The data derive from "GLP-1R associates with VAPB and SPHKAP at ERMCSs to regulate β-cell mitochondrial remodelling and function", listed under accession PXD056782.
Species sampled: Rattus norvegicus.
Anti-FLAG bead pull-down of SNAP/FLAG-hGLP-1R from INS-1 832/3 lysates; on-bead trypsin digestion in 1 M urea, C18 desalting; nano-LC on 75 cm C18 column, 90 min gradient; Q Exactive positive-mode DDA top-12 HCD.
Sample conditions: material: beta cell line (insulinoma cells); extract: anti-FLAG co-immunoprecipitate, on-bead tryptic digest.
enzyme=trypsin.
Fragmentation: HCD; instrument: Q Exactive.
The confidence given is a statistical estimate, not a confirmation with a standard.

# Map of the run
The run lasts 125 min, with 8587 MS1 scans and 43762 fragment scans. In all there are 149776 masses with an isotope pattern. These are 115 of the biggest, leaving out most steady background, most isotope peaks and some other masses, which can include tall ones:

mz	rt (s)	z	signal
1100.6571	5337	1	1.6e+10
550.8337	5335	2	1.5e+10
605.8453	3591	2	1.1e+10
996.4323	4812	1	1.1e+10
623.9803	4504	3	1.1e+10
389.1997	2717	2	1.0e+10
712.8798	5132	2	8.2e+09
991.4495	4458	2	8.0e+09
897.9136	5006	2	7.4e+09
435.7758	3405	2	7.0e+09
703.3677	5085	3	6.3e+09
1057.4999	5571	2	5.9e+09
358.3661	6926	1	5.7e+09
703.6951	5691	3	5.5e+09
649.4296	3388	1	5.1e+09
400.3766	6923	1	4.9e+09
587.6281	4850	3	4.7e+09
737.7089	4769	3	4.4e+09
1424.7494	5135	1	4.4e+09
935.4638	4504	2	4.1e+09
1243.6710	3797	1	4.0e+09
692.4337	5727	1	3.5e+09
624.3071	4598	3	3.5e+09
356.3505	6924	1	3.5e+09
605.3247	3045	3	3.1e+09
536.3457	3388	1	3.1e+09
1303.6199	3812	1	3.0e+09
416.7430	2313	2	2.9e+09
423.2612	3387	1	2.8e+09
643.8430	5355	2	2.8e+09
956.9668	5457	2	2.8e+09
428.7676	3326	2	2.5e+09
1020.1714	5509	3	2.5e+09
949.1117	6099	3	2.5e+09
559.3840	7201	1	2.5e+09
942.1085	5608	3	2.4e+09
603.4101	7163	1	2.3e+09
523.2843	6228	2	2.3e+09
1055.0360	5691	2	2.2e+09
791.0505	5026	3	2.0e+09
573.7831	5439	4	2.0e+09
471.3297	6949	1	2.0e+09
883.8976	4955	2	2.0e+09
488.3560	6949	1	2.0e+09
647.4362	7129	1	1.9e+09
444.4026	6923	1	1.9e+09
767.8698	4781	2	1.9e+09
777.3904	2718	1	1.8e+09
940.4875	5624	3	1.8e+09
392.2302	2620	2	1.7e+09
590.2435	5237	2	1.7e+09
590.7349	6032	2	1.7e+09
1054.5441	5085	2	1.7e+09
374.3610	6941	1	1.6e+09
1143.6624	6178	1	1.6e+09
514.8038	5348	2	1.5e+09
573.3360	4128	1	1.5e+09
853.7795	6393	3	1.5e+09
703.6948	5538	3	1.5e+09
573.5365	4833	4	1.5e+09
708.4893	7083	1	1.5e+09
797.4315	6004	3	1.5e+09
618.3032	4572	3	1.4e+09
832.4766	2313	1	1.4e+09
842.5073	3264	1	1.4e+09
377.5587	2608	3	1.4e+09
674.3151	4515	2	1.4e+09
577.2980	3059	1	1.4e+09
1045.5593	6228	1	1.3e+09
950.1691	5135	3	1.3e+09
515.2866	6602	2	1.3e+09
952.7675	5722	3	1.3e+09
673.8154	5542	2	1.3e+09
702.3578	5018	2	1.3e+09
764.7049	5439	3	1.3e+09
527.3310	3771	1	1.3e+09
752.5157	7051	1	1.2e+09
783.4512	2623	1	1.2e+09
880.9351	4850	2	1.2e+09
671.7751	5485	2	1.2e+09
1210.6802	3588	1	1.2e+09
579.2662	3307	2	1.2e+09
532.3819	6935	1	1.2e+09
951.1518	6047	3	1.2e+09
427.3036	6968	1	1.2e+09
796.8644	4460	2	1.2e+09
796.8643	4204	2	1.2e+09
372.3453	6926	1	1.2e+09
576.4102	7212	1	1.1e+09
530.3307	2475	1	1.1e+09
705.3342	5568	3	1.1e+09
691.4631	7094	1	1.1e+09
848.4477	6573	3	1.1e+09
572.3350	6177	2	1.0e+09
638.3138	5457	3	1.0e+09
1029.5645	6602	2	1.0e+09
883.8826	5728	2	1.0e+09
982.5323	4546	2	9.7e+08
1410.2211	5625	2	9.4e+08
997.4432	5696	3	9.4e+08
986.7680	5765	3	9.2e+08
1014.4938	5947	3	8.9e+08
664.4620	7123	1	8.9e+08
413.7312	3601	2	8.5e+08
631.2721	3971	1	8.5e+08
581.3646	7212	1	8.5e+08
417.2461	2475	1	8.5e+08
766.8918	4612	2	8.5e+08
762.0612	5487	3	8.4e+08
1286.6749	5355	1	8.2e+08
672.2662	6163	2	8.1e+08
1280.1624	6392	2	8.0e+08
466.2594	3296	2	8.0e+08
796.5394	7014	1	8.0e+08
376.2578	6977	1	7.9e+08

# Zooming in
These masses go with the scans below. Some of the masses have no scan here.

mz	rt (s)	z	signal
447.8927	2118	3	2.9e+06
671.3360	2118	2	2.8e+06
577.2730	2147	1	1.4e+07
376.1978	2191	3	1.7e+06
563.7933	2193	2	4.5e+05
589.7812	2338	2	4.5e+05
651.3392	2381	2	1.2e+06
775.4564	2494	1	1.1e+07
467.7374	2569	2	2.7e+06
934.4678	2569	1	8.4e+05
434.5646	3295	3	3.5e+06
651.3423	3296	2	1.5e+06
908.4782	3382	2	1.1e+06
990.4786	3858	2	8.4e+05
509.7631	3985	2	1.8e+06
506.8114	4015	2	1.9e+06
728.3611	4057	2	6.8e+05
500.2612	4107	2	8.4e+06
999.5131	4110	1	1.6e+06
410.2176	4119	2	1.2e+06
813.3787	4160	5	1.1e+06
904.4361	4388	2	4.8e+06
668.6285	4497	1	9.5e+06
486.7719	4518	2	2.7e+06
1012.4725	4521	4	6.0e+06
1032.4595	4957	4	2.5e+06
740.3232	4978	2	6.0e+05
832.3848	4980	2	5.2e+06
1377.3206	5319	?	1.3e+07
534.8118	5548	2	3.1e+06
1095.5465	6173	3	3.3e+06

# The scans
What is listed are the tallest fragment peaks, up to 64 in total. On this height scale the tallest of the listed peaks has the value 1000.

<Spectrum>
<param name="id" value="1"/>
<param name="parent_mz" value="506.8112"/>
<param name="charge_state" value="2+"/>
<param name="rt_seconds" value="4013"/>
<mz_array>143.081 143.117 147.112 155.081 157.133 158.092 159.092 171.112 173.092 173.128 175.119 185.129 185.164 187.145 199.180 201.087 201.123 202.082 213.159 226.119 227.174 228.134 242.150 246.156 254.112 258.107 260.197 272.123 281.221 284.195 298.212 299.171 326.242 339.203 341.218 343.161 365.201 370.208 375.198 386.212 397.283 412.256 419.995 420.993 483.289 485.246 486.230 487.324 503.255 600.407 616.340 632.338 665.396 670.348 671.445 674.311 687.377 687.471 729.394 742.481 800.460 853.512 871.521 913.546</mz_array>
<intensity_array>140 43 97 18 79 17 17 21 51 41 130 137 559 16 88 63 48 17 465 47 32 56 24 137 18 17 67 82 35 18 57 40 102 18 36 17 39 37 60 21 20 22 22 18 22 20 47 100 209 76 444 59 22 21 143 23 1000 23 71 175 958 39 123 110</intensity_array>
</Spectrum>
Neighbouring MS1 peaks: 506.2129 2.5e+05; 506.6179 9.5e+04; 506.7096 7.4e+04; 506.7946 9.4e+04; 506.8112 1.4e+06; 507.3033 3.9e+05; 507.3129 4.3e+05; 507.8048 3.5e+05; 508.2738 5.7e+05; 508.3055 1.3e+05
Peak labels:
| m/z | ion |
|---|---|
| 175.119 | y_1 +R |
| 246.156 | y_2 +A |
| 687.377 | y_7 |
| 800.460 | y_8 +L |
| 913.546 | y_9 +L |
| 213.159 | b_2 +VL |
| 326.242 | b_3 +L |
| 158.092 | y_1-17 |
| 670.348 | y_7-17 |
| 185.164 | a_2 |
| 143.081 | int. AA |
| 157.133 | int. LA-28 |
| 185.129 | int. LA |
| 199.180 | int. LL-28 |
| 227.174 | int. LL |
| 242.150 | int. LAG |
First choice: VLLELAGAAR
Probability: 0.90

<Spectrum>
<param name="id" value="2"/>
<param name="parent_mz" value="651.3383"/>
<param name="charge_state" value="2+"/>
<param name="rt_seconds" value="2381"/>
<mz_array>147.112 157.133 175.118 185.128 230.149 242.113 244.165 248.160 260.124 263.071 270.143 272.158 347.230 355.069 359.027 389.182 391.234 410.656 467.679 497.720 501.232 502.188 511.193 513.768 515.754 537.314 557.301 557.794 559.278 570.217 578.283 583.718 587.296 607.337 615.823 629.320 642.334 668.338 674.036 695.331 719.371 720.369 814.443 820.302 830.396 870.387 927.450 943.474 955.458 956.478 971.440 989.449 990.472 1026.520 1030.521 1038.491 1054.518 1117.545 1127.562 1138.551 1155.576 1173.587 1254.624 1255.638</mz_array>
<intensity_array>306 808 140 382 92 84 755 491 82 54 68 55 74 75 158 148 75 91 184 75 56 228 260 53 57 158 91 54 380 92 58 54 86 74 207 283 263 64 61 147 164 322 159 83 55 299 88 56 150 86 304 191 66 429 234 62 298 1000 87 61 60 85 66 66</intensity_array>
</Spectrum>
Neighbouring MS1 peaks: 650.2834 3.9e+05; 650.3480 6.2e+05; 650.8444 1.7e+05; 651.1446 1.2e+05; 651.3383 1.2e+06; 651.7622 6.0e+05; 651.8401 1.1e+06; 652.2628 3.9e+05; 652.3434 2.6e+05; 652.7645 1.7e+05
Peak labels:
| m/z | ion |
|---|---|
| 147.112 | y_1 +K |
| 248.160 | y_2 +T |
| 347.230 | y_3 +V |
| 607.337 | y_5 +PY |
| 943.474 | y_8 +E[Cation:Na]GK |
| 1030.521 | y_9 +S |
| 515.754 | y_9^2 |
| 1117.545 | y_10 +S |
| 559.278 | y_10^2 |
| 615.823 | y_11^2 +L |
| 185.128 | b_2 +AL |
| 272.158 | b_3 +S |
| 695.331 | b_7 |
| 955.458 | b_9 +PY |
| 1054.518 | b_10 +V |
| 1155.576 | b_11 +T |
| 578.283 | b_11^2 |
| 230.149 | y_2-18 |
| 1138.551 | b_11-17 |
| 157.133 | a_2 |
| 244.165 | a_3 |
| 927.450 | a_9 |
| 1026.520 | a_10 |
| 1127.562 | a_11 |
| 642.334 | p-18^2 |
First choice: ALSSEGKPYVTK with a sodium ion in place of a proton (+21.982 Da) (unlocalised)
Probability: 0.90

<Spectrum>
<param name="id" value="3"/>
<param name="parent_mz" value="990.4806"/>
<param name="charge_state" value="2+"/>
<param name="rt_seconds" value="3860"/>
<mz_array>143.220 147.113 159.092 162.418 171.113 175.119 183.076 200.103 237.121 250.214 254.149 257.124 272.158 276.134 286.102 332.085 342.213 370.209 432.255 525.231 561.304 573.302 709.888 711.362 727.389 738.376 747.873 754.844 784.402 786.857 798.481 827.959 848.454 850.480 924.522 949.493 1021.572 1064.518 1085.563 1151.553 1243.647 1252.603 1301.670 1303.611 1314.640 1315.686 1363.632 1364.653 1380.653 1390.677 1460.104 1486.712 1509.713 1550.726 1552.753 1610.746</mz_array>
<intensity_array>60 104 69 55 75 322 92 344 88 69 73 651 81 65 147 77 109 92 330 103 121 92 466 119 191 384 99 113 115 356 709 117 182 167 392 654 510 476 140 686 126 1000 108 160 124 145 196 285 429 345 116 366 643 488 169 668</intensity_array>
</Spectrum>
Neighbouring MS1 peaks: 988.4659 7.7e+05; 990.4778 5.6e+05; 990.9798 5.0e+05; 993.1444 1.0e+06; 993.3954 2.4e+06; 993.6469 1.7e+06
Peak labels:
| m/z | ion |
|---|---|
| 175.119 | y_1 +R |
| 432.255 | y_4 +SVA |
| 561.304 | y_5 +E |
| 848.454 | y_8 +SSL |
| 949.493 | y_9 +T |
| 1064.518 | y_10 +D |
| 1151.553 | y_11 +S |
| 1252.603 | y_12 +T |
| 1380.653 | y_13 +Q |
| 1509.713 | y_14 +E |
| 1610.746 | y_15 +T |
| 200.103 | b_2 +AQ |
| 257.124 | b_3 +G |
| 370.209 | b_4 +L |
| 1363.632 | y_13-17 |
| 183.076 | b_2-17 |
| 342.213 | a_4 |
| 171.113 | int. GL |
| 254.149 | int. GLT-18 |
| 272.158 | int. GLT |
First choice: AQGLTEQTSDTSSLESVAR
Probability: 0.99

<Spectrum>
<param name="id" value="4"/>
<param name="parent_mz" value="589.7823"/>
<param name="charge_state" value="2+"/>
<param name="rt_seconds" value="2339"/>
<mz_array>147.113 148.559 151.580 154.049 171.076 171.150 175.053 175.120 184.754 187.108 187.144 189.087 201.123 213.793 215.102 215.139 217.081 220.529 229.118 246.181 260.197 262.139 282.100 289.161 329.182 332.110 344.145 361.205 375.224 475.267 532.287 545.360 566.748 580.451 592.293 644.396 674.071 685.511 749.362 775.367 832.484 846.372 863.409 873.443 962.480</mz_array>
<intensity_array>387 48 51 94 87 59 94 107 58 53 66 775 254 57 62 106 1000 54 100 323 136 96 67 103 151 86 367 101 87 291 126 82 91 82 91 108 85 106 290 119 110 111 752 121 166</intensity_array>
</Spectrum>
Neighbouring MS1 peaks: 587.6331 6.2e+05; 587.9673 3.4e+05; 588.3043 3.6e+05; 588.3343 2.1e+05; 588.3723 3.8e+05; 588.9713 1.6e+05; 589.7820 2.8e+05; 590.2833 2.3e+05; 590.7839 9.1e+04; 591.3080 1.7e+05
Peak labels:
| m/z | ion |
|---|---|
| 147.113 | y_1 +K |
| 260.197 | y_2 +I |
| 375.224 | y_3 +D |
| 749.362 | y_7 |
| 863.409 | y_8 +N |
| 962.480 | y_9 +V |
| 217.081 | b_2 +SE |
| 189.087 | a_2 |
| 201.123 | int. EV-28 |
| 229.118 | int. EV |
| 332.110 | int. SED |
First choice: SEVNGTSEDIK
Probability: 0.99

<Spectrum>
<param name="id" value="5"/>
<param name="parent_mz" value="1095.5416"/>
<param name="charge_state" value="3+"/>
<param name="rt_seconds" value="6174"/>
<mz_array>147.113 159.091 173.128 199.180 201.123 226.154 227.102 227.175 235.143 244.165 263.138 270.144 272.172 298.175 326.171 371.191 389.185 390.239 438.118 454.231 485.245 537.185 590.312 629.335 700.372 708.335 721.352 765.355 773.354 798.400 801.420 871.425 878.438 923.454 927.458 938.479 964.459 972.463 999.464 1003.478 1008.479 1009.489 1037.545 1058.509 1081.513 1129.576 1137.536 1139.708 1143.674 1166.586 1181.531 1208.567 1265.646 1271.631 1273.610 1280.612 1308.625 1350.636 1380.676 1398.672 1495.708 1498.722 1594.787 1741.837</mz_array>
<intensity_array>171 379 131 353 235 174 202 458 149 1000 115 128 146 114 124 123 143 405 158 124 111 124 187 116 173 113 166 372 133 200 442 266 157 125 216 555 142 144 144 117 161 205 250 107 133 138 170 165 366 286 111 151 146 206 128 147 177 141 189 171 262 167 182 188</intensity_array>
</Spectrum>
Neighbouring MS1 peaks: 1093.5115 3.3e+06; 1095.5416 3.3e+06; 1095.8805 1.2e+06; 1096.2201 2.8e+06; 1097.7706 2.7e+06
Peak labels:
| m/z | ion |
|---|---|
| 147.113 | y_1 +K |
| 244.165 | y_2 +P |
| 708.335 | y_5 +WYD |
| 765.355 | y_6 +G |
| 878.438 | y_7 +I |
| 1009.489 | y_8 +M |
| 1137.536 | y_9 +Q |
| 1208.567 | y_10 +A |
| 1350.636 | y_12 +AA |
| 227.175 | b_2 +II |
| 390.239 | b_3 +Y |
| 226.154 | y_2-18 |
| 721.352 | b_13-18^2 |
| 1129.576 | b_21-18^2 |
| 199.180 | a_2 |
| 159.091 | Imm-W |
First choice: IIYVVDN[Deamidated]GQATHFQTVFAAAQMIGWYDPK
Probability: 0.70
Alternatives: IIYVVDNGQATHFQ[Deamidated]TVFAAAQMIGWYDPK, probability 0.10; IIYVVDNGQ[Deamidated]ATHFQTVFAAAQMIGWYDPK, probability 0.05
The doubt is over which residue is modified.

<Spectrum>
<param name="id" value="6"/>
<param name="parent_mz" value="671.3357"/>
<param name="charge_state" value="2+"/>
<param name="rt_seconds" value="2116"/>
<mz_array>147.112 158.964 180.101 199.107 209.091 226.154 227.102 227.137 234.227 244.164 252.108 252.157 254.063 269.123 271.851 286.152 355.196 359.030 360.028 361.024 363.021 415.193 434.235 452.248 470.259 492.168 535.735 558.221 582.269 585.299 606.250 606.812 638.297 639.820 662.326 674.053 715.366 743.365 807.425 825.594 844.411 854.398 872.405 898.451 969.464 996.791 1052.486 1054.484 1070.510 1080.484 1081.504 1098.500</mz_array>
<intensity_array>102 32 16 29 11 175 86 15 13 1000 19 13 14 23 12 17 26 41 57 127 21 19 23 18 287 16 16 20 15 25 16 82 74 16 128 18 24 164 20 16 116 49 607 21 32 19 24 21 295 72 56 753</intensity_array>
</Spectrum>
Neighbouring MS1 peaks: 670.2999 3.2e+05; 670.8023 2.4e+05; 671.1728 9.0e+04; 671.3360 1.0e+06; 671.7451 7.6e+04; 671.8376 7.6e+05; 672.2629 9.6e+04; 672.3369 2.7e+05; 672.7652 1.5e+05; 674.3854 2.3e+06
Peak labels:
| m/z | ion |
|---|---|
| 147.112 | y_1 +K |
| 244.164 | y_2 +P |
| 470.259 | y_4 +PE |
| 606.812 | y_11^2 |
| 286.152 | b_2 +ER |
| 415.193 | b_3 +E |
| 585.299 | b_5 +AV |
| 743.365 | b_7 +SA |
| 872.405 | b_8 +E |
| 969.464 | b_9 +P |
| 1098.500 | b_10 +E |
| 226.154 | y_2-18 |
| 227.137 | y_2-17 |
| 355.196 | y_3-18 |
| 452.248 | y_4-18 |
| 582.269 | y_5-17 |
| 269.123 | b_2-17 |
| 854.398 | b_8-18 |
| 1080.484 | b_10-18 |
| 715.366 | a_7 |
| 844.411 | a_8 |
| 1070.510 | a_10 |
| 662.326 | p-18^2 |
| 199.107 | int. EP-28 |
| 209.091 | int. EP-18 |
| 227.102 | int. EP |
First choice: EREAVSAEPEPK
Probability: 0.99

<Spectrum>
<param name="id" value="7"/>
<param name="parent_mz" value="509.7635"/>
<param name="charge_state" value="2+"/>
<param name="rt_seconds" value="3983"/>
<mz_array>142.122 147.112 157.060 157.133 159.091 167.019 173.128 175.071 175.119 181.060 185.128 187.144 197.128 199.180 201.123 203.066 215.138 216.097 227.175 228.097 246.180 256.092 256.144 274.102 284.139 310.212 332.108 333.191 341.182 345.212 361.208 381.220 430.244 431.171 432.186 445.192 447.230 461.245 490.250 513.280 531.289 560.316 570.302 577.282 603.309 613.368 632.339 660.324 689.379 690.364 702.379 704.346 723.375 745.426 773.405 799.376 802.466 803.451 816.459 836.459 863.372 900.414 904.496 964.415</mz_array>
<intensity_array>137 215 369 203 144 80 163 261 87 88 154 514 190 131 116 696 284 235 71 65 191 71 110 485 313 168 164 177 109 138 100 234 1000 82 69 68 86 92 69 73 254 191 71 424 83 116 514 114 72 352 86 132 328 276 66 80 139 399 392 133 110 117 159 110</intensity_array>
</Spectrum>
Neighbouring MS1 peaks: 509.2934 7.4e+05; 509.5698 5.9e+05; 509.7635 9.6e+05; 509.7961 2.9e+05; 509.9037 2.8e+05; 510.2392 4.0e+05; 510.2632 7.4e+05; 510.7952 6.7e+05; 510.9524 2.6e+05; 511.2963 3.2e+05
Peak labels:
| m/z | ion |
|---|---|
| 147.112 | y_1 +K |
| 333.191 | y_2 +W |
| 430.244 | y_3 +P |
| 531.289 | y_4 +T |
| 632.339 | y_5 +T |
| 745.426 | y_6 +L |
| 816.459 | y_7 +A |
| 203.066 | b_2 +SD |
| 274.102 | b_3 +A |
| 513.280 | y_4-18 |
| 256.092 | b_3-18 |
| 175.071 | a_2 |
| 159.091 | Imm-W |
First choice: SDALTTPWK
Probability: 0.99

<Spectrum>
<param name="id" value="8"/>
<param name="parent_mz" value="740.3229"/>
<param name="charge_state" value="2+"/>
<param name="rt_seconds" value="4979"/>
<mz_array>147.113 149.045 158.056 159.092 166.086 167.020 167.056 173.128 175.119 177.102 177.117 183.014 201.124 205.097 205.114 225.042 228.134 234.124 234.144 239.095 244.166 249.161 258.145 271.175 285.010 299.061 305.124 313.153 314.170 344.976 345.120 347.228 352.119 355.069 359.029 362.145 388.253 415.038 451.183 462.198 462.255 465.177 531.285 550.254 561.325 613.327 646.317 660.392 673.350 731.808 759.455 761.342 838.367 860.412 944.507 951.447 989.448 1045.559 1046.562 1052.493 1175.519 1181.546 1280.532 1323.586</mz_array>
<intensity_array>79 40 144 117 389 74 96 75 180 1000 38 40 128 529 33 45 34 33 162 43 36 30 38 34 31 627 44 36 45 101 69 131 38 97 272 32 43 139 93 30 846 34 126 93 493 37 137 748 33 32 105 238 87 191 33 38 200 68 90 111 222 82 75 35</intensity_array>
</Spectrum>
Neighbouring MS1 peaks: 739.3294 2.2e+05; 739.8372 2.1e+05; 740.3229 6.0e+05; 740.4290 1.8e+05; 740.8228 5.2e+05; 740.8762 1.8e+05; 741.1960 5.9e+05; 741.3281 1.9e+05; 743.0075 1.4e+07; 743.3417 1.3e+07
Peak labels:
| m/z | ion |
|---|---|
| 175.119 | y_1 +R |
| 531.285 | y_4 +ENL |
| 646.317 | y_5 +D |
| 761.342 | y_6 +D |
| 860.412 | y_7 +V |
| 989.448 | y_8 +E |
| 1175.519 | y_10 +GE |
| 158.056 | b_1 +[Carbamyl]-N |
| 305.124 | b_2 +F |
| 362.145 | b_3 +G |
| 271.175 | y_2-17 |
| 345.120 | b_3-17 |
| 731.808 | p-17^2 |
First choice: [Carbamyl]-NFGEEVDDENLR
Probability: 0.90

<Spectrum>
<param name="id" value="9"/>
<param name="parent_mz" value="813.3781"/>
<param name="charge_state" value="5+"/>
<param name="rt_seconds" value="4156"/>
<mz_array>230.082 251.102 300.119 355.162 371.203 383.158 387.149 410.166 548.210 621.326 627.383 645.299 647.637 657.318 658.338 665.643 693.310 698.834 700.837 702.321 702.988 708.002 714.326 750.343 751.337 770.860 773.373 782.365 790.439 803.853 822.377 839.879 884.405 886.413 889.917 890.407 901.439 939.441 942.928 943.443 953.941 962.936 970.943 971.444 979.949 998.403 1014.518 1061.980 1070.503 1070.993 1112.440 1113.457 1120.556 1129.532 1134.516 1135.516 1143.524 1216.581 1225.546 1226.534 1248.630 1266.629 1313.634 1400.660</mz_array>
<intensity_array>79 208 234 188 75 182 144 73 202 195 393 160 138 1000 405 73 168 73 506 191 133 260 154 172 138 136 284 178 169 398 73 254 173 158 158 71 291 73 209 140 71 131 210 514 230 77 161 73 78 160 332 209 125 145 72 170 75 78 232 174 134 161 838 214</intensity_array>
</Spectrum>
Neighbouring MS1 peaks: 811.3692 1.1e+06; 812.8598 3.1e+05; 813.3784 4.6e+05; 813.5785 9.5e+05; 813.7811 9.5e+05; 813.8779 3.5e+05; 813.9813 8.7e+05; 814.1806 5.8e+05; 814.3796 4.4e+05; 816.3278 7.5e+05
Peak labels:
| m/z | ion |
|---|---|
| 371.203 | y_3 +SHK |
| 773.373 | y_7 |
| 901.439 | y_8 +Q |
| 1014.518 | y_9 +I |
| 1129.532 | y_10 +D |
| 1216.581 | y_11 +S |
| 1313.634 | y_12 +P |
| 657.318 | y_12^2 |
| 1400.660 | y_13 +S |
| 700.837 | y_13^2 |
| 782.365 | y_14^2 +Y |
| 839.879 | y_15^2 +D |
| 953.941 | y_17^2 +EV |
| 702.321 | y_19^3 +PT |
| 1134.516 | y_32^3 |
| 979.949 | b_19^2 |
| 1143.524 | b_22^2 +PTE |
| 884.405 | y_8-17 |
| 410.166 | b_4-18 |
| 548.210 | b_5-17 |
| 645.299 | b_13-18^2 |
| 714.326 | b_14-17^2 |
| 770.860 | b_15-17^2 |
| 942.928 | b_18-17^2 |
| 970.943 | b_19-18^2 |
| 971.444 | b_19-17^2 |
| 1070.503 | b_21-17^2 |
| 251.102 | int. YS |
| 300.119 | int. SPD |
| 387.149 | int. SPSD |
First choice: QSPDHPTVGAGM[Oxidation]LHITENGPTEVDYSPSDIQDSSLSHK
Probability: 0.90

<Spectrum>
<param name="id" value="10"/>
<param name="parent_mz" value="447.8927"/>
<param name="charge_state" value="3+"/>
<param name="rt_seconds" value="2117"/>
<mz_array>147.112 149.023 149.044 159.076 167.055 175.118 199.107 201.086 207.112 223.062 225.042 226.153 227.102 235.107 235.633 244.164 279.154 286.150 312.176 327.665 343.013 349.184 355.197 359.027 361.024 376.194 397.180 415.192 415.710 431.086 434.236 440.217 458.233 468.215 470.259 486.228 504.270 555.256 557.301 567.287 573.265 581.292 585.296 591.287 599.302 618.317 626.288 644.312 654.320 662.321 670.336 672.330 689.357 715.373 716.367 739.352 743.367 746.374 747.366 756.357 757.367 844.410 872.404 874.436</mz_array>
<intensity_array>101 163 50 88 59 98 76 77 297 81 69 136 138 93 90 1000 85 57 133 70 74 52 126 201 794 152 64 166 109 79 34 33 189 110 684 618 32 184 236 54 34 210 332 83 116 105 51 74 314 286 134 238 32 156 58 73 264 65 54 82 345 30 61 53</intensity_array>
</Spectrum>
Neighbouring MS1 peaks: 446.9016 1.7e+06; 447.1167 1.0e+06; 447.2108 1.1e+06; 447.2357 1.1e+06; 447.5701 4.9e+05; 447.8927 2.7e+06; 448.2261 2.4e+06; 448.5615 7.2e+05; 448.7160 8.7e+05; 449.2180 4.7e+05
Same neutral mass as scan 6, in a different charge state and at about the same time. Shared peaks include that scan's b_2, b_3, b_5, b_7, b_8, y_1, y_2 and y_4.
Peak labels:
| m/z | ion |
|---|---|
| 147.112 | y_1 +K |
| 244.164 | y_2 +P |
| 470.259 | y_4 +PE |
| 235.633 | y_4^2 |
| 599.302 | y_5 +E |
| 670.336 | y_6 +A |
| 757.367 | y_7 +S |
| 286.150 | b_2 +ER |
| 415.192 | b_3 +E |
| 486.228 | b_4 +A |
| 585.296 | b_5 +V |
| 672.330 | b_6 +S |
| 743.367 | b_7 +A |
| 872.404 | b_8 +E |
| 226.153 | y_2-18 |
| 355.197 | y_3-18 |
| 581.292 | y_5-18 |
| 739.352 | y_7-18 |
| 397.180 | b_3-18 |
| 468.215 | b_4-18 |
| 235.107 | b_4-17^2 |
| 567.287 | b_5-18 |
| 654.320 | b_6-18 |
| 327.665 | b_6-18^2 |
| 458.233 | a_4 |
| 557.301 | a_5 |
| 715.373 | a_7 |
| 844.410 | a_8 |
| 159.076 | int. SA |
| 199.107 | int. EP-28 |
| 201.086 | int. EA |
| 227.102 | int. EP |
First choice: EREAVSAEPEPK
Probability: 0.99

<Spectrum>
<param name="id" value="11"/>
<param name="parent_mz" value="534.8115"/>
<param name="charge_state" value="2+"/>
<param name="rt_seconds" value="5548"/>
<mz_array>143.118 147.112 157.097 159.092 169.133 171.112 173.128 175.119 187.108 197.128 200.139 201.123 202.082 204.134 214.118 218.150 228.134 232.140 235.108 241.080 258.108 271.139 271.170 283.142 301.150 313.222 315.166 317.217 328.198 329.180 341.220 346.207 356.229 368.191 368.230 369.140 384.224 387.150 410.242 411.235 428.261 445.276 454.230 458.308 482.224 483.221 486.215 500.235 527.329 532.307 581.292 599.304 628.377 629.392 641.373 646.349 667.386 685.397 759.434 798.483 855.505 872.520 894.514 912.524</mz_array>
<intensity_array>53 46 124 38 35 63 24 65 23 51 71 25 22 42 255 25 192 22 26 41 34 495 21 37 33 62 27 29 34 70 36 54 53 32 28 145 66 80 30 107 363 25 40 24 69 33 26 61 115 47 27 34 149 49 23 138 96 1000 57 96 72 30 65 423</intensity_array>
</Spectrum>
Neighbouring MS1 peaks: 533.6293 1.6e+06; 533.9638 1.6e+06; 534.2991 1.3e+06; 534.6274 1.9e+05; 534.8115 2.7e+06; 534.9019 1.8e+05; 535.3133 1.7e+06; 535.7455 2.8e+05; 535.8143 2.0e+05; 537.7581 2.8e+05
Peak labels:
| m/z | ion |
|---|---|
| 175.119 | y_1 +R |
| 685.397 | y_6 |
| 798.483 | y_7 +I |
| 855.505 | y_8 +G |
| 428.261 | y_8^2 |
| 214.118 | b_2 +VN |
| 271.139 | b_3 +G |
| 384.224 | b_4 +I |
| 894.514 | b_9 |
| 667.386 | y_6-18 |
| 356.229 | a_4 |
| 143.118 | int. GI-28 |
| 171.112 | int. GI |
First choice: VNGIQLTAPR
Probability: 0.75

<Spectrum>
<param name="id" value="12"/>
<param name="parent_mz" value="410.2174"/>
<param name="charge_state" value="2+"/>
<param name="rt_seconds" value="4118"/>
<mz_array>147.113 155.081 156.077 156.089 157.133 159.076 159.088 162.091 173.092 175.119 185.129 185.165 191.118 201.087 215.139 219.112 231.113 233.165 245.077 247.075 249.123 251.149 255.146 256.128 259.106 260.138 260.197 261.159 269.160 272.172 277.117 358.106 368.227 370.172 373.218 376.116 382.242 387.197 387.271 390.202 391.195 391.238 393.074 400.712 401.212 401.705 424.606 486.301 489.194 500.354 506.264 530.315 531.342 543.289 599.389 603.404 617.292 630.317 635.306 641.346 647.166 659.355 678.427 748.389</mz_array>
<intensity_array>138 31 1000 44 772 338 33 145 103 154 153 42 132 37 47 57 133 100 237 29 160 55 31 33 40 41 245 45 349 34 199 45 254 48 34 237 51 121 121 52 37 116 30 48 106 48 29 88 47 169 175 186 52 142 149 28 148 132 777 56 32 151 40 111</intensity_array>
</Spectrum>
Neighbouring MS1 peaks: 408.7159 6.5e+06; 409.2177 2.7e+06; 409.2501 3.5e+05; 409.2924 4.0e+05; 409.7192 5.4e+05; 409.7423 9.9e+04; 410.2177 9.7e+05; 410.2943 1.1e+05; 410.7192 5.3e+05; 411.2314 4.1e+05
Peak labels:
| m/z | ion |
|---|---|
| 147.113 | y_1 +K |
| 260.197 | y_2 +L |
| 391.238 | y_3 +M |
| 506.264 | y_4 +D |
| 635.306 | y_5 +E |
| 748.389 | y_6 +L |
| 185.129 | b_2 +AL |
| 617.292 | y_5-18 |
| 157.133 | a_2 |
| 401.212 | p-18^2 |
| 401.705 | p-17^2 |
| 358.106 | int. EDM-18 |
| 376.116 | int. EDM |
First choice: ALEDMLK
Probability: 0.99

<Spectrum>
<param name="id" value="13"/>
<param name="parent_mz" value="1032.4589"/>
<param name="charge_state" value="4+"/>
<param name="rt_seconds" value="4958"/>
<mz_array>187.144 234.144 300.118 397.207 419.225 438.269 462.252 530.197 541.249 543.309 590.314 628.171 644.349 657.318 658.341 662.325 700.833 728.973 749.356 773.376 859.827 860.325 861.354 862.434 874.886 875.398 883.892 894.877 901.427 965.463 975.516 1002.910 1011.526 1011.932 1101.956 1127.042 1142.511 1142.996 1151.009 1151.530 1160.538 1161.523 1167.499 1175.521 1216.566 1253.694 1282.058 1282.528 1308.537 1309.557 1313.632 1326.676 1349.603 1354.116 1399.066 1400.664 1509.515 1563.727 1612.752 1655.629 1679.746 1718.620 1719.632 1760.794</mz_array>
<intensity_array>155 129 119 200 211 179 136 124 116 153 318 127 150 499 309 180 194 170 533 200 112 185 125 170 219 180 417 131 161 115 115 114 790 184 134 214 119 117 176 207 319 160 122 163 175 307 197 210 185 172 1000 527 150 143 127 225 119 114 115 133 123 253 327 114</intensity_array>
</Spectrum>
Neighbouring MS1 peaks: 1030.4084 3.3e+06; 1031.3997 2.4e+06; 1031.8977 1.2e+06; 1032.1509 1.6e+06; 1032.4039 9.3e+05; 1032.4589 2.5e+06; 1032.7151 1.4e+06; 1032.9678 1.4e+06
Compared with scan 9, the neutral mass is about 63.95 Da heavier. Recurring here: that scan's y_7, y_8, y_11, y_12, y_12^2, y_13 and y_13^2. Moved by the same mass, divided by the ion's charge: that scan's b_19^2 to 1011.932, b_22^2 to 1175.521.
Peak labels:
| m/z | ion |
|---|---|
| 658.341 | y_6 |
| 773.376 | y_7 +D |
| 901.427 | y_8 +Q |
| 1216.566 | y_11 +SDI |
| 1313.632 | y_12 +P |
| 657.318 | y_12^2 |
| 1400.664 | y_13 +S |
| 700.833 | y_13^2 |
| 1563.727 | y_14 +Y |
| 541.249 | b_15^3 |
| 1011.932 | b_19^2 |
| 1175.521 | b_22^2 +PTE |
| 1760.794 | y_16-17 |
| 628.171 | b_5-17 |
| 1399.066 | b_26-17^2 |
| 300.118 | int. PSD |
First choice: QS[Phospho]PDHPTVGAGMLHITENGPTEVDYSPSDIQDSSLSHK
Probability: 0.65
Alternatives: QSPDHPT[Phospho]VGAGMLHITENGPTEVDYSPSDIQDSSLSHK, probability 0.05
The doubt is over which residue is modified.

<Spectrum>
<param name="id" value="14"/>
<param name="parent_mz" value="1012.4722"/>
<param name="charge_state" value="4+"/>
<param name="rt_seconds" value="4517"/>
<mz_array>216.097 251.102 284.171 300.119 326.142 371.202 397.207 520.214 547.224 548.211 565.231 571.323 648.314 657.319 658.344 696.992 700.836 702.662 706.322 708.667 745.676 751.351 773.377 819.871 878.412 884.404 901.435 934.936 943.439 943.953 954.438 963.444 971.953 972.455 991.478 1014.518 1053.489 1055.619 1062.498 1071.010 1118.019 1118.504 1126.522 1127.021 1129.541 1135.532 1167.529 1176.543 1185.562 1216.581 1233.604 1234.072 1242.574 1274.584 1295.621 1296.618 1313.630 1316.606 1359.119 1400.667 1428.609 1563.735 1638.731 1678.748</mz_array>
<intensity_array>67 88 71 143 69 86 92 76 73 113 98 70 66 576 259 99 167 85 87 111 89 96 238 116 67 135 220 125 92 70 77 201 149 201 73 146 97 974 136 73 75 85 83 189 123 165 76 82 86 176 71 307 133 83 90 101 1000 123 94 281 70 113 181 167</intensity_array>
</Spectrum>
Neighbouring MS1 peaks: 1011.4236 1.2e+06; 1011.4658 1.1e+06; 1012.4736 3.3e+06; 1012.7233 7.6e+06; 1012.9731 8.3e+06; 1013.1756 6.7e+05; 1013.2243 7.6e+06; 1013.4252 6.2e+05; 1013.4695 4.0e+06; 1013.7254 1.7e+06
Against scan 9, this peptide measures about 15.99 Da lighter. Shared peaks include scan 9's y_8, y_9, y_10, y_11, y_12, y_12^2, y_13 and y_13^2. Shifted by that mass, divided by the ion's charge: scan 9's b_19^2 to 971.953, b_22^2 to 1135.532.
Peak labels:
| m/z | ion |
|---|---|
| 284.171 | y_2 +HK |
| 371.202 | y_3 +S |
| 571.323 | y_5 +SL |
| 658.344 | y_6 +S |
| 773.377 | y_7 +D |
| 901.435 | y_8 +Q |
| 1014.518 | y_9 +I |
| 1129.541 | y_10 +D |
| 1216.581 | y_11 +S |
| 1313.630 | y_12 +P |
| 657.319 | y_12^2 |
| 1400.667 | y_13 +S |
| 700.836 | y_13^2 |
| 1563.735 | y_14 +Y |
| 1678.748 | y_15 +D |
| 1062.498 | y_30^3 |
| 216.097 | b_2 +QS |
| 565.231 | b_5 +PDH |
| 943.439 | b_18^2 |
| 971.953 | b_19^2 +G |
| 648.314 | b_19^3 |
| 1071.010 | b_21^2 +PT |
| 1135.532 | b_22^2 +E |
| 1242.574 | b_24^2 +VD |
| 884.404 | y_8-17 |
| 1295.621 | y_12-18 |
| 1296.618 | y_12-17 |
| 547.224 | b_5-18 |
| 548.211 | b_5-17 |
| 972.455 | b_10-18 |
| 1274.584 | b_13-17 |
| 706.322 | b_14-17^2 |
| 934.936 | b_18-17^2 |
| 963.444 | b_19-17^2 |
| 1126.522 | b_22-18^2 |
| 1127.021 | b_22-17^2 |
| 1176.543 | b_23-17^2 |
| 1234.072 | b_24-17^2 |
| 1359.119 | b_26-17^2 |
| 251.102 | int. YS |
| 300.119 | int. SPD |
First choice: QSPDHPTVGAGMLHITENGPTEVDYSPSDIQDSSLSHK
Probability: 0.99

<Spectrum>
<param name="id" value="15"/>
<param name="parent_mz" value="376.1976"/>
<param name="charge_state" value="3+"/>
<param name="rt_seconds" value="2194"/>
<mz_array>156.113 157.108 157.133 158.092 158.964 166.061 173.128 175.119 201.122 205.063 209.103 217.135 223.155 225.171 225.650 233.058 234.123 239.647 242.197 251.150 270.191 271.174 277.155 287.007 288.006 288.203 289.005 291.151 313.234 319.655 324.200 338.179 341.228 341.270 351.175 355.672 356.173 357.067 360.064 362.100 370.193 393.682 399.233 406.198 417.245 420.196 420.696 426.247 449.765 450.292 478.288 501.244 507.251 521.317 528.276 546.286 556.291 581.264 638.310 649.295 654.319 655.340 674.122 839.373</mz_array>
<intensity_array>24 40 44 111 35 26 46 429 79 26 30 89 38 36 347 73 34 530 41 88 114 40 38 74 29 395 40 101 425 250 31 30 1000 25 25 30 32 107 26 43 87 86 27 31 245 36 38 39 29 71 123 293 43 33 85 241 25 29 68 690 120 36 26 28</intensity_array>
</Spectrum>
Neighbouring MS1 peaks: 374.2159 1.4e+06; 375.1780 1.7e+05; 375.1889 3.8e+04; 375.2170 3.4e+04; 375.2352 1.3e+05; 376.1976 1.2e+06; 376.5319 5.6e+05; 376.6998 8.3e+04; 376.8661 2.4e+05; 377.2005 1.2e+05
Peak labels:
| m/z | ion |
|---|---|
| 175.119 | y_1 +R |
| 288.203 | y_2 +L |
| 417.245 | y_3 +E |
| 546.286 | y_4 +E |
| 649.295 | y_5 +C |
| 393.682 | y_6^2 +H |
| 270.191 | b_2 +RL |
| 341.228 | b_3 +A |
| 478.288 | b_4 +H |
| 239.647 | b_4^2 |
| 291.151 | b_5^2 +C |
| 355.672 | b_6^2 +E |
| 839.373 | b_7 +E |
| 420.196 | b_7^2 |
| 157.108 | y_1-18 |
| 158.092 | y_1-17 |
| 271.174 | y_2-17 |
| 399.233 | y_3-18 |
| 528.276 | y_4-18 |
| 324.200 | b_3-17 |
| 242.197 | a_2 |
| 313.234 | a_3 |
| 450.292 | a_4 |
| 370.193 | p-18^3 |
| 205.063 | int. CE-28 |
| 209.103 | int. AH |
| 233.058 | int. CE |
| 362.100 | int. CEE |
| 420.696 | b_7^2 isotope |
First choice: RLAHCEELR
Probability: 0.99

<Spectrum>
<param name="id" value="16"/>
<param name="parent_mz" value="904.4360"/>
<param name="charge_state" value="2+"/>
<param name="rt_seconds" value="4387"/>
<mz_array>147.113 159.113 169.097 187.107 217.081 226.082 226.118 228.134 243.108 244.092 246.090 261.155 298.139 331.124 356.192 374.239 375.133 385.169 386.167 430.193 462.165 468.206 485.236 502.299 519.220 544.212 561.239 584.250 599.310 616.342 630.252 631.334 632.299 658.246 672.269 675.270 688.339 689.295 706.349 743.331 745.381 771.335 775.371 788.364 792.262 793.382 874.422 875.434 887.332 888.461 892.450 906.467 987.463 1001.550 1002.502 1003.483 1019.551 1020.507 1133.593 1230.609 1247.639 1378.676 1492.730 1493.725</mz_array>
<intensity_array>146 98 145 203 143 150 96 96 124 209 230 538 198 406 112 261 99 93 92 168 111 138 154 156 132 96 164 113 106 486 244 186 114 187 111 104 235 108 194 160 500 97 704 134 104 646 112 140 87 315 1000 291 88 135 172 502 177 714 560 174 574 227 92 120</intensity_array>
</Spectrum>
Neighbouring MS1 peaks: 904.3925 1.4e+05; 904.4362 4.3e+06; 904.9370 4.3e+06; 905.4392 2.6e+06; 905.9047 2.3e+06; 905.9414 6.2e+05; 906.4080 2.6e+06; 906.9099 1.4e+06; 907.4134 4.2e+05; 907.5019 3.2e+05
Peak labels:
| m/z | ion |
|---|---|
| 147.113 | y_1 +K |
| 261.155 | y_2 +N |
| 374.239 | y_3 +L |
| 502.299 | y_4 +Q |
| 616.342 | y_5 +N |
| 745.381 | y_6 +E |
| 892.450 | y_7 +F |
| 1020.507 | y_8 +Q |
| 1133.593 | y_9 +L |
| 1247.639 | y_10 +N |
| 1378.676 | y_11 +M |
| 1492.730 | y_12 +N |
| 187.107 | b_2 +VS |
| 430.193 | b_4 +EN |
| 561.239 | b_5 +M |
| 675.270 | b_6 +N |
| 788.364 | b_7 +L |
| 599.310 | y_5-17 |
| 875.434 | y_7-17 |
| 1002.502 | y_8-18 |
| 1003.483 | y_8-17 |
| 1230.609 | y_10-17 |
| 169.097 | b_2-18 |
| 298.139 | b_3-18 |
| 544.212 | b_5-17 |
| 658.246 | b_6-17 |
| 771.335 | b_7-17 |
| 159.113 | a_2 |
| 217.081 | int. SE |
| 226.082 | int. EN-18 |
| 228.134 | int. NL |
| 243.108 | int. NQ |
| 244.092 | int. EN |
| 246.090 | int. NM |
| 331.124 | int. SEN |
| 356.192 | int. NLQ |
| 375.133 | int. ENM |
| 462.165 | int. SENM |
| 485.236 | int. ENQL |
| 519.220 | int. QFEN |
| 1493.725 | y_12 isotope |
First choice: VSENMNLQFENQLNK
Probability: 0.99

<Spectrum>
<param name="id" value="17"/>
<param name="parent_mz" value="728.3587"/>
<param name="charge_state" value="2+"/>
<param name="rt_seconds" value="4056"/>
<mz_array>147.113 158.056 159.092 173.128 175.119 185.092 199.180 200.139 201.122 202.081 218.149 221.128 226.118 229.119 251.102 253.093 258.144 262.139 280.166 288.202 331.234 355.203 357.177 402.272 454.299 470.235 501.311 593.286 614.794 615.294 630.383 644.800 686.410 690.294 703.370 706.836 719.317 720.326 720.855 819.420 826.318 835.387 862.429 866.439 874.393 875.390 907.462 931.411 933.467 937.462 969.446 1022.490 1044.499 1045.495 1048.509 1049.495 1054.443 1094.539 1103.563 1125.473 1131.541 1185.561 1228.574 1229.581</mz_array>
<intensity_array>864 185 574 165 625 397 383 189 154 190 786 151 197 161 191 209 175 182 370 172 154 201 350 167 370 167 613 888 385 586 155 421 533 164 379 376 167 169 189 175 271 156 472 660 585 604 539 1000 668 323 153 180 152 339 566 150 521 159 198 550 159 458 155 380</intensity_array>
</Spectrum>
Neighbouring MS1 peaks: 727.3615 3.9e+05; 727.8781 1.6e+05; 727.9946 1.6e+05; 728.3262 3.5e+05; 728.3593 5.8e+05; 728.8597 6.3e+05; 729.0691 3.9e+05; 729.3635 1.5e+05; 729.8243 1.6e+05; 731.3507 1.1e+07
Peak labels:
| m/z | ion |
|---|---|
| 147.113 | y_1 +K |
| 218.149 | y_2 +A |
| 331.234 | y_3 +I |
| 402.272 | y_4 +A |
| 630.383 | y_6 +LD |
| 1048.509 | y_10 |
| 1185.561 | y_11 +H |
| 593.286 | y_11^2 |
| 158.056 | b_1 +[Carbamyl]-N |
| 826.318 | b_7 |
| 1054.443 | b_9 +LD |
| 1125.473 | b_10 +A |
| 200.139 | y_2-18 |
| 201.122 | y_2-17 |
First choice: [Carbamyl]-NIHDTSDLDAIAK
Probability: 0.85

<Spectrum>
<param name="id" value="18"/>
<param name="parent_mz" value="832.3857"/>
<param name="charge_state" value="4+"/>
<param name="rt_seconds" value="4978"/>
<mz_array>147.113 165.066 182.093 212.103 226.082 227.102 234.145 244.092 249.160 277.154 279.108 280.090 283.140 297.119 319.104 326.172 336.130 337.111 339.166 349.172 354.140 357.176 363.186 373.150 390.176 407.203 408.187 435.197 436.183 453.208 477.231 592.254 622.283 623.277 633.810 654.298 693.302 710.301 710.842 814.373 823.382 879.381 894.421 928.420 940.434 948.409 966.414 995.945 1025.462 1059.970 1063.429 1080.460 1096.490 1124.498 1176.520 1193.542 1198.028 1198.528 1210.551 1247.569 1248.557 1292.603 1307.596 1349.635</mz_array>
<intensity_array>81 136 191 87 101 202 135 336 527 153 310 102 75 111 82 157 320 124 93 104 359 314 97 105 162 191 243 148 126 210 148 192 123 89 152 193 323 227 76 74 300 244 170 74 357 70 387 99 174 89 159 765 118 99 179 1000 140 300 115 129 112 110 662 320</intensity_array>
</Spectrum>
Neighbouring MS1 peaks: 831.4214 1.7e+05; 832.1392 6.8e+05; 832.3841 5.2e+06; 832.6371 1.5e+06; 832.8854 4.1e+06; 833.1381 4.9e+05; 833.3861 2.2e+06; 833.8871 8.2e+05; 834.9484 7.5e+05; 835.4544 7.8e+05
Peak labels:
| m/z | ion |
|---|---|
| 147.113 | y_1 +K |
| 363.186 | y_3 +SE |
| 633.810 | y_11^2 |
| 1059.970 | y_18^2 |
| 1124.498 | y_19^2 +E |
| 1198.028 | y_20^2 +F |
| 1247.569 | y_21^2 +V |
| 940.434 | y_24^3 +PEV |
| 277.154 | b_2 +YI |
| 693.302 | y_6-17 |
| 249.160 | a_2 |
| 1198.528 | y_20^2 isotope |
First choice: YITEPEVVFEEHEVNEDARPMTAFESEK with an M+1 precursor
Probability: 0.90

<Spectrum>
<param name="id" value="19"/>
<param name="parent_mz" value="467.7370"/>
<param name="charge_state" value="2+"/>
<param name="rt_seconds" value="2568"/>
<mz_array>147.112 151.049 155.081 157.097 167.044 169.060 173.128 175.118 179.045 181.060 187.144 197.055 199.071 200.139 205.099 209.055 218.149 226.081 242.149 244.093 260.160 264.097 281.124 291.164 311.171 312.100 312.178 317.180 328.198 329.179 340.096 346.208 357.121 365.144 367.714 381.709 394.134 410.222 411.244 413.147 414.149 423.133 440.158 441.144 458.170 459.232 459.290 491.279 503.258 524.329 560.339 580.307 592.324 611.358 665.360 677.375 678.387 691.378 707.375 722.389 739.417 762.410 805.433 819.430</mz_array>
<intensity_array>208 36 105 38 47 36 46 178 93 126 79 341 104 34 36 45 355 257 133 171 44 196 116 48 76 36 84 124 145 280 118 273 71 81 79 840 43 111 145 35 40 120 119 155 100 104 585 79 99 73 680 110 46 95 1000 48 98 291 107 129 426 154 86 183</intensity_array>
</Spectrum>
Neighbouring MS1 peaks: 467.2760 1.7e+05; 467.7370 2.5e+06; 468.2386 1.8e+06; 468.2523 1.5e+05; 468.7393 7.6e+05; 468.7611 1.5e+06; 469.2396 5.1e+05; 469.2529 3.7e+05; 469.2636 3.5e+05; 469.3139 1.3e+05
Peak labels:
| m/z | ion |
|---|---|
| 147.112 | y_1 +K |
| 218.149 | y_2 +A |
| 346.208 | y_3 +Q |
| 459.290 | y_4 +L |
| 560.339 | y_5 +T |
| 691.378 | y_6 +M |
| 244.093 | b_2 +EN |
| 200.139 | y_2-18 |
| 328.198 | y_3-18 |
| 329.179 | y_3-17 |
| 226.081 | b_2-18 |
| 357.121 | b_3-18 |
| 458.170 | b_4-18 |
First choice: ENMTLQAK
Probability: 0.99

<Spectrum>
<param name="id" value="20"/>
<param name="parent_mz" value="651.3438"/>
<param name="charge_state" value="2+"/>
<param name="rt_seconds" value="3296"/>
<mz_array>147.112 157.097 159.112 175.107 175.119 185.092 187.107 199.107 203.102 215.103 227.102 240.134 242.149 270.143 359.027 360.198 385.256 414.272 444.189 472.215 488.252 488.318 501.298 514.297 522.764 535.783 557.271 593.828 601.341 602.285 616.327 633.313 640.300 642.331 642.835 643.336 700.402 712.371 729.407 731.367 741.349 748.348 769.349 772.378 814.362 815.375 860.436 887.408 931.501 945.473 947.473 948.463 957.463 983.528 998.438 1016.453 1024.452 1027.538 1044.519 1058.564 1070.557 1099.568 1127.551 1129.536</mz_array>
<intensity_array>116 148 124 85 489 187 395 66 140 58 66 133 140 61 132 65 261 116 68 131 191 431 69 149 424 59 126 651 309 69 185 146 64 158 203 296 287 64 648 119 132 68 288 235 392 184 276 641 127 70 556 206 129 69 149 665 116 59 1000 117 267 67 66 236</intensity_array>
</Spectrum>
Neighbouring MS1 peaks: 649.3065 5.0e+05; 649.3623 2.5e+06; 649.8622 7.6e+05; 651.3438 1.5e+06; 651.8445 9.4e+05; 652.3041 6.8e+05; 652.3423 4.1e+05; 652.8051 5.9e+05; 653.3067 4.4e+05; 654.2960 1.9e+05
Peak labels:
| m/z | ion |
|---|---|
| 175.119 | y_1 +R |
| 488.318 | y_4 +LSL |
| 700.402 | y_6 +PD |
| 593.828 | y_11^2 |
| 215.103 | b_2 +DV |
| 602.285 | b_6 |
| 814.362 | b_8 +PD |
| 1127.551 | b_11 +LSL |
| 983.528 | y_9-17 |
| 1070.557 | y_10-17 |
| 535.783 | y_10-17^2 |
| 187.107 | a_2 |
| 1099.568 | a_11 |
| 642.331 | p-18^2 |
| 642.835 | p-17^2 |
First choice: DVSGSRPDLSLR
Probability: 0.90
Probably mixed in: SSLEDEEEPIR, 2+, precursor 652.30. Ions: y_3 385.256, y_4 514.297, y_5 643.336, y_6 772.378, y_7 887.408, y_8 1016.453, y_9 1129.536

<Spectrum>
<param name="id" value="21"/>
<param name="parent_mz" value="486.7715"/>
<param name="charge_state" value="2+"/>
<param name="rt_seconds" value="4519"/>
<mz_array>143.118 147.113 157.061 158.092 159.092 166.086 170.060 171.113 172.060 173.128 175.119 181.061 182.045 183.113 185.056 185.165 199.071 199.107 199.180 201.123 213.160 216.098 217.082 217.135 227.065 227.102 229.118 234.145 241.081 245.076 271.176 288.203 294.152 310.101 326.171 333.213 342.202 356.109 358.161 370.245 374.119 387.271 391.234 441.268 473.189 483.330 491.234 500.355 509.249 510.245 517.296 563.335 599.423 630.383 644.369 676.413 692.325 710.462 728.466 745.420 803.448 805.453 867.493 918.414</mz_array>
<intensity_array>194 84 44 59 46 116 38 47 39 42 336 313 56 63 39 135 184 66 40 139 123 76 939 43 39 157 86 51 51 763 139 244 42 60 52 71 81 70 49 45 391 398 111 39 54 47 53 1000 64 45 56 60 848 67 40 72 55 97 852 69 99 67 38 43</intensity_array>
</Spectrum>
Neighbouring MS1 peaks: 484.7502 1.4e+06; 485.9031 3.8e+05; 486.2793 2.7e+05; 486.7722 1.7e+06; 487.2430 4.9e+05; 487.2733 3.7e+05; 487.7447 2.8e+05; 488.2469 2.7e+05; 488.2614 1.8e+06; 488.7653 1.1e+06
Peak labels:
| m/z | ion |
|---|---|
| 175.119 | y_1 +R |
| 288.203 | y_2 +L |
| 387.271 | y_3 +V |
| 500.355 | y_4 +L |
| 599.423 | y_5 +V |
| 728.466 | y_6 +E |
| 245.076 | b_2 +DE |
| 374.119 | b_3 +E |
| 473.189 | b_4 +V |
| 158.092 | y_1-17 |
| 271.176 | y_2-17 |
| 370.245 | y_3-17 |
| 483.330 | y_4-17 |
| 710.462 | y_6-18 |
| 227.065 | b_2-18 |
| 356.109 | b_3-18 |
| 217.082 | a_2 |
| 185.165 | int. VL-28 |
| 201.123 | int. EV-28 |
| 213.160 | int. VL |
| 229.118 | int. EV |
| 342.202 | int. EVL |
| 358.161 | int. EEV |
| 441.268 | int. EVLV |
First choice: DEEVLVLR
Probability: 0.99

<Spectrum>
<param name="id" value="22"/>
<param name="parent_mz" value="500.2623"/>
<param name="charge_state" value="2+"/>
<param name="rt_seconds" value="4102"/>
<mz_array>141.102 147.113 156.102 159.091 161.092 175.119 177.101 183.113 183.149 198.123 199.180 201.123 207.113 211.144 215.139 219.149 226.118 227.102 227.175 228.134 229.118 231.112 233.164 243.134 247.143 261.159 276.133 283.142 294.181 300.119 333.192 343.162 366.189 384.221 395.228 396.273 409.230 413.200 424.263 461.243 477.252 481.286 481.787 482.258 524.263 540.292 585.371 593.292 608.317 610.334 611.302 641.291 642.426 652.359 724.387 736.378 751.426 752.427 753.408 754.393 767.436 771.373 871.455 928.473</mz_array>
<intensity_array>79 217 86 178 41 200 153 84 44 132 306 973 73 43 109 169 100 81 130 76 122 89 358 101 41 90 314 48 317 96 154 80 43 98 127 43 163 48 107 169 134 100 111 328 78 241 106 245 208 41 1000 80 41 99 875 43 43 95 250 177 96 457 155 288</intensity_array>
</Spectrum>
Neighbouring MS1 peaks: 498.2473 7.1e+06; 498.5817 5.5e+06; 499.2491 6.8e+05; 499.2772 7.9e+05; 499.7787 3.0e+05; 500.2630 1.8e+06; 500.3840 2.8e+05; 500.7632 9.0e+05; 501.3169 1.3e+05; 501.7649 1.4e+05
Peak labels:
| m/z | ion |
|---|---|
| 147.113 | y_1 +K |
| 294.181 | y_2 +F |
| 395.228 | y_3 +T |
| 482.258 | y_4 +S |
| 611.302 | y_5 +E |
| 724.387 | y_6 +I |
| 871.455 | y_7 +F |
| 928.473 | y_8 +G |
| 276.133 | b_3 +AGF |
| 593.292 | y_5-18 |
First choice: AGFIESTFK
Probability: 0.99

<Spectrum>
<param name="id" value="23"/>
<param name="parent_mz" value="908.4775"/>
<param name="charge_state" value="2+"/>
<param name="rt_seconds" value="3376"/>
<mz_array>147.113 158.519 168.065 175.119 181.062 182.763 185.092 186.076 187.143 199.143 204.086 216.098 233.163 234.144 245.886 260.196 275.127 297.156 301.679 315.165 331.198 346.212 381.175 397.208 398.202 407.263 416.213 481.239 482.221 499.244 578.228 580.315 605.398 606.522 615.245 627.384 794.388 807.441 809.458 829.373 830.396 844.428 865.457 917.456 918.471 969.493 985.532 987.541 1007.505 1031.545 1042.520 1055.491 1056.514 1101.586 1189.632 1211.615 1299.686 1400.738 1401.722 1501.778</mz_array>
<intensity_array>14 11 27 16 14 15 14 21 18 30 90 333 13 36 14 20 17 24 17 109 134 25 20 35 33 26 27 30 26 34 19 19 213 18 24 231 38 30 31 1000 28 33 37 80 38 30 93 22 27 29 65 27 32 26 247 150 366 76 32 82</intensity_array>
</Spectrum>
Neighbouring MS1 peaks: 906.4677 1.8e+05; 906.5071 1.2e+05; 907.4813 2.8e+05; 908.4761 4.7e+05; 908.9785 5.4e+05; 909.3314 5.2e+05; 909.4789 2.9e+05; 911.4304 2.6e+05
Peak labels:
| m/z | ion |
|---|---|
| 147.113 | y_1 +K |
| 234.144 | y_2 +S |
| 331.198 | y_3 +P |
| 1101.586 | y_11 |
| 1299.686 | y_13 +PT |
| 1400.738 | y_14 +T |
| 1501.778 | y_15 +T |
| 216.098 | b_2 +TN |
| 315.165 | b_3 +V |
| 416.213 | b_4 +T |
| 297.156 | b_3-18 |
| 398.202 | b_4-18 |
| 969.493 | b_10-17 |
First choice: TNVTTPTALSQTAAQPSK
Probability: 0.99

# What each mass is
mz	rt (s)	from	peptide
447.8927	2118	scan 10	EREAVSAEPEPK
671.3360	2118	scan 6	EREAVSAEPEPK
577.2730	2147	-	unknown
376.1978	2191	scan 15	RLAHCEELR
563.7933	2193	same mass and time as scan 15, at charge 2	RLAHCEELR
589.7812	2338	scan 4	SEVNGTSEDIK
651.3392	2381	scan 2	ALSSEGKPYVTK and a sodium ion in place of a proton (+21.982 Da), position not fixed by the fragments
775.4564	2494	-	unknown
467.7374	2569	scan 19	ENMTLQAK
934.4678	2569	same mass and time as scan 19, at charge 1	ENMTLQAK
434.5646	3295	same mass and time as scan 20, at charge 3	DVSGSRPDLSLR
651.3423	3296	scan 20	DVSGSRPDLSLR
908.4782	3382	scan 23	TNVTTPTALSQTAAQPSK
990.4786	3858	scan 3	AQGLTEQTSDTSSLESVAR
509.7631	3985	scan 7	SDALTTPWK
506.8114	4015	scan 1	VLLELAGAAR
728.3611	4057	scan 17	[Carbamyl]-NIHDTSDLDAIAK
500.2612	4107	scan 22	AGFIESTFK
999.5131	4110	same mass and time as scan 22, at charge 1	AGFIESTFK
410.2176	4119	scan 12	ALEDMLK
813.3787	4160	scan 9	QSPDHPTVGAGM[Oxidation]LHITENGPTEVDYSPSDIQDSSLSHK
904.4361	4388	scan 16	VSENMNLQFENQLNK
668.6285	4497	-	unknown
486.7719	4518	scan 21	DEEVLVLR
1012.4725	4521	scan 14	QSPDHPTVGAGMLHITENGPTEVDYSPSDIQDSSLSHK
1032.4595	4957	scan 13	QS[Phospho]PDHPTVGAGMLHITENGPTEVDYSPSDIQDSSLSHK (uncertain)
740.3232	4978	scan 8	[Carbamyl]-NFGEEVDDENLR
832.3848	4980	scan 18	YITEPEVVFEEHEVNEDARPMTAFESEK with an M+1 precursor
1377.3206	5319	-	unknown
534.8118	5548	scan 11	VNGIQLTAPR (uncertain)
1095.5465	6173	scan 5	IIYVVDN[Deamidated]GQATHFQTVFAAAQMIGWYDPK (site uncertain)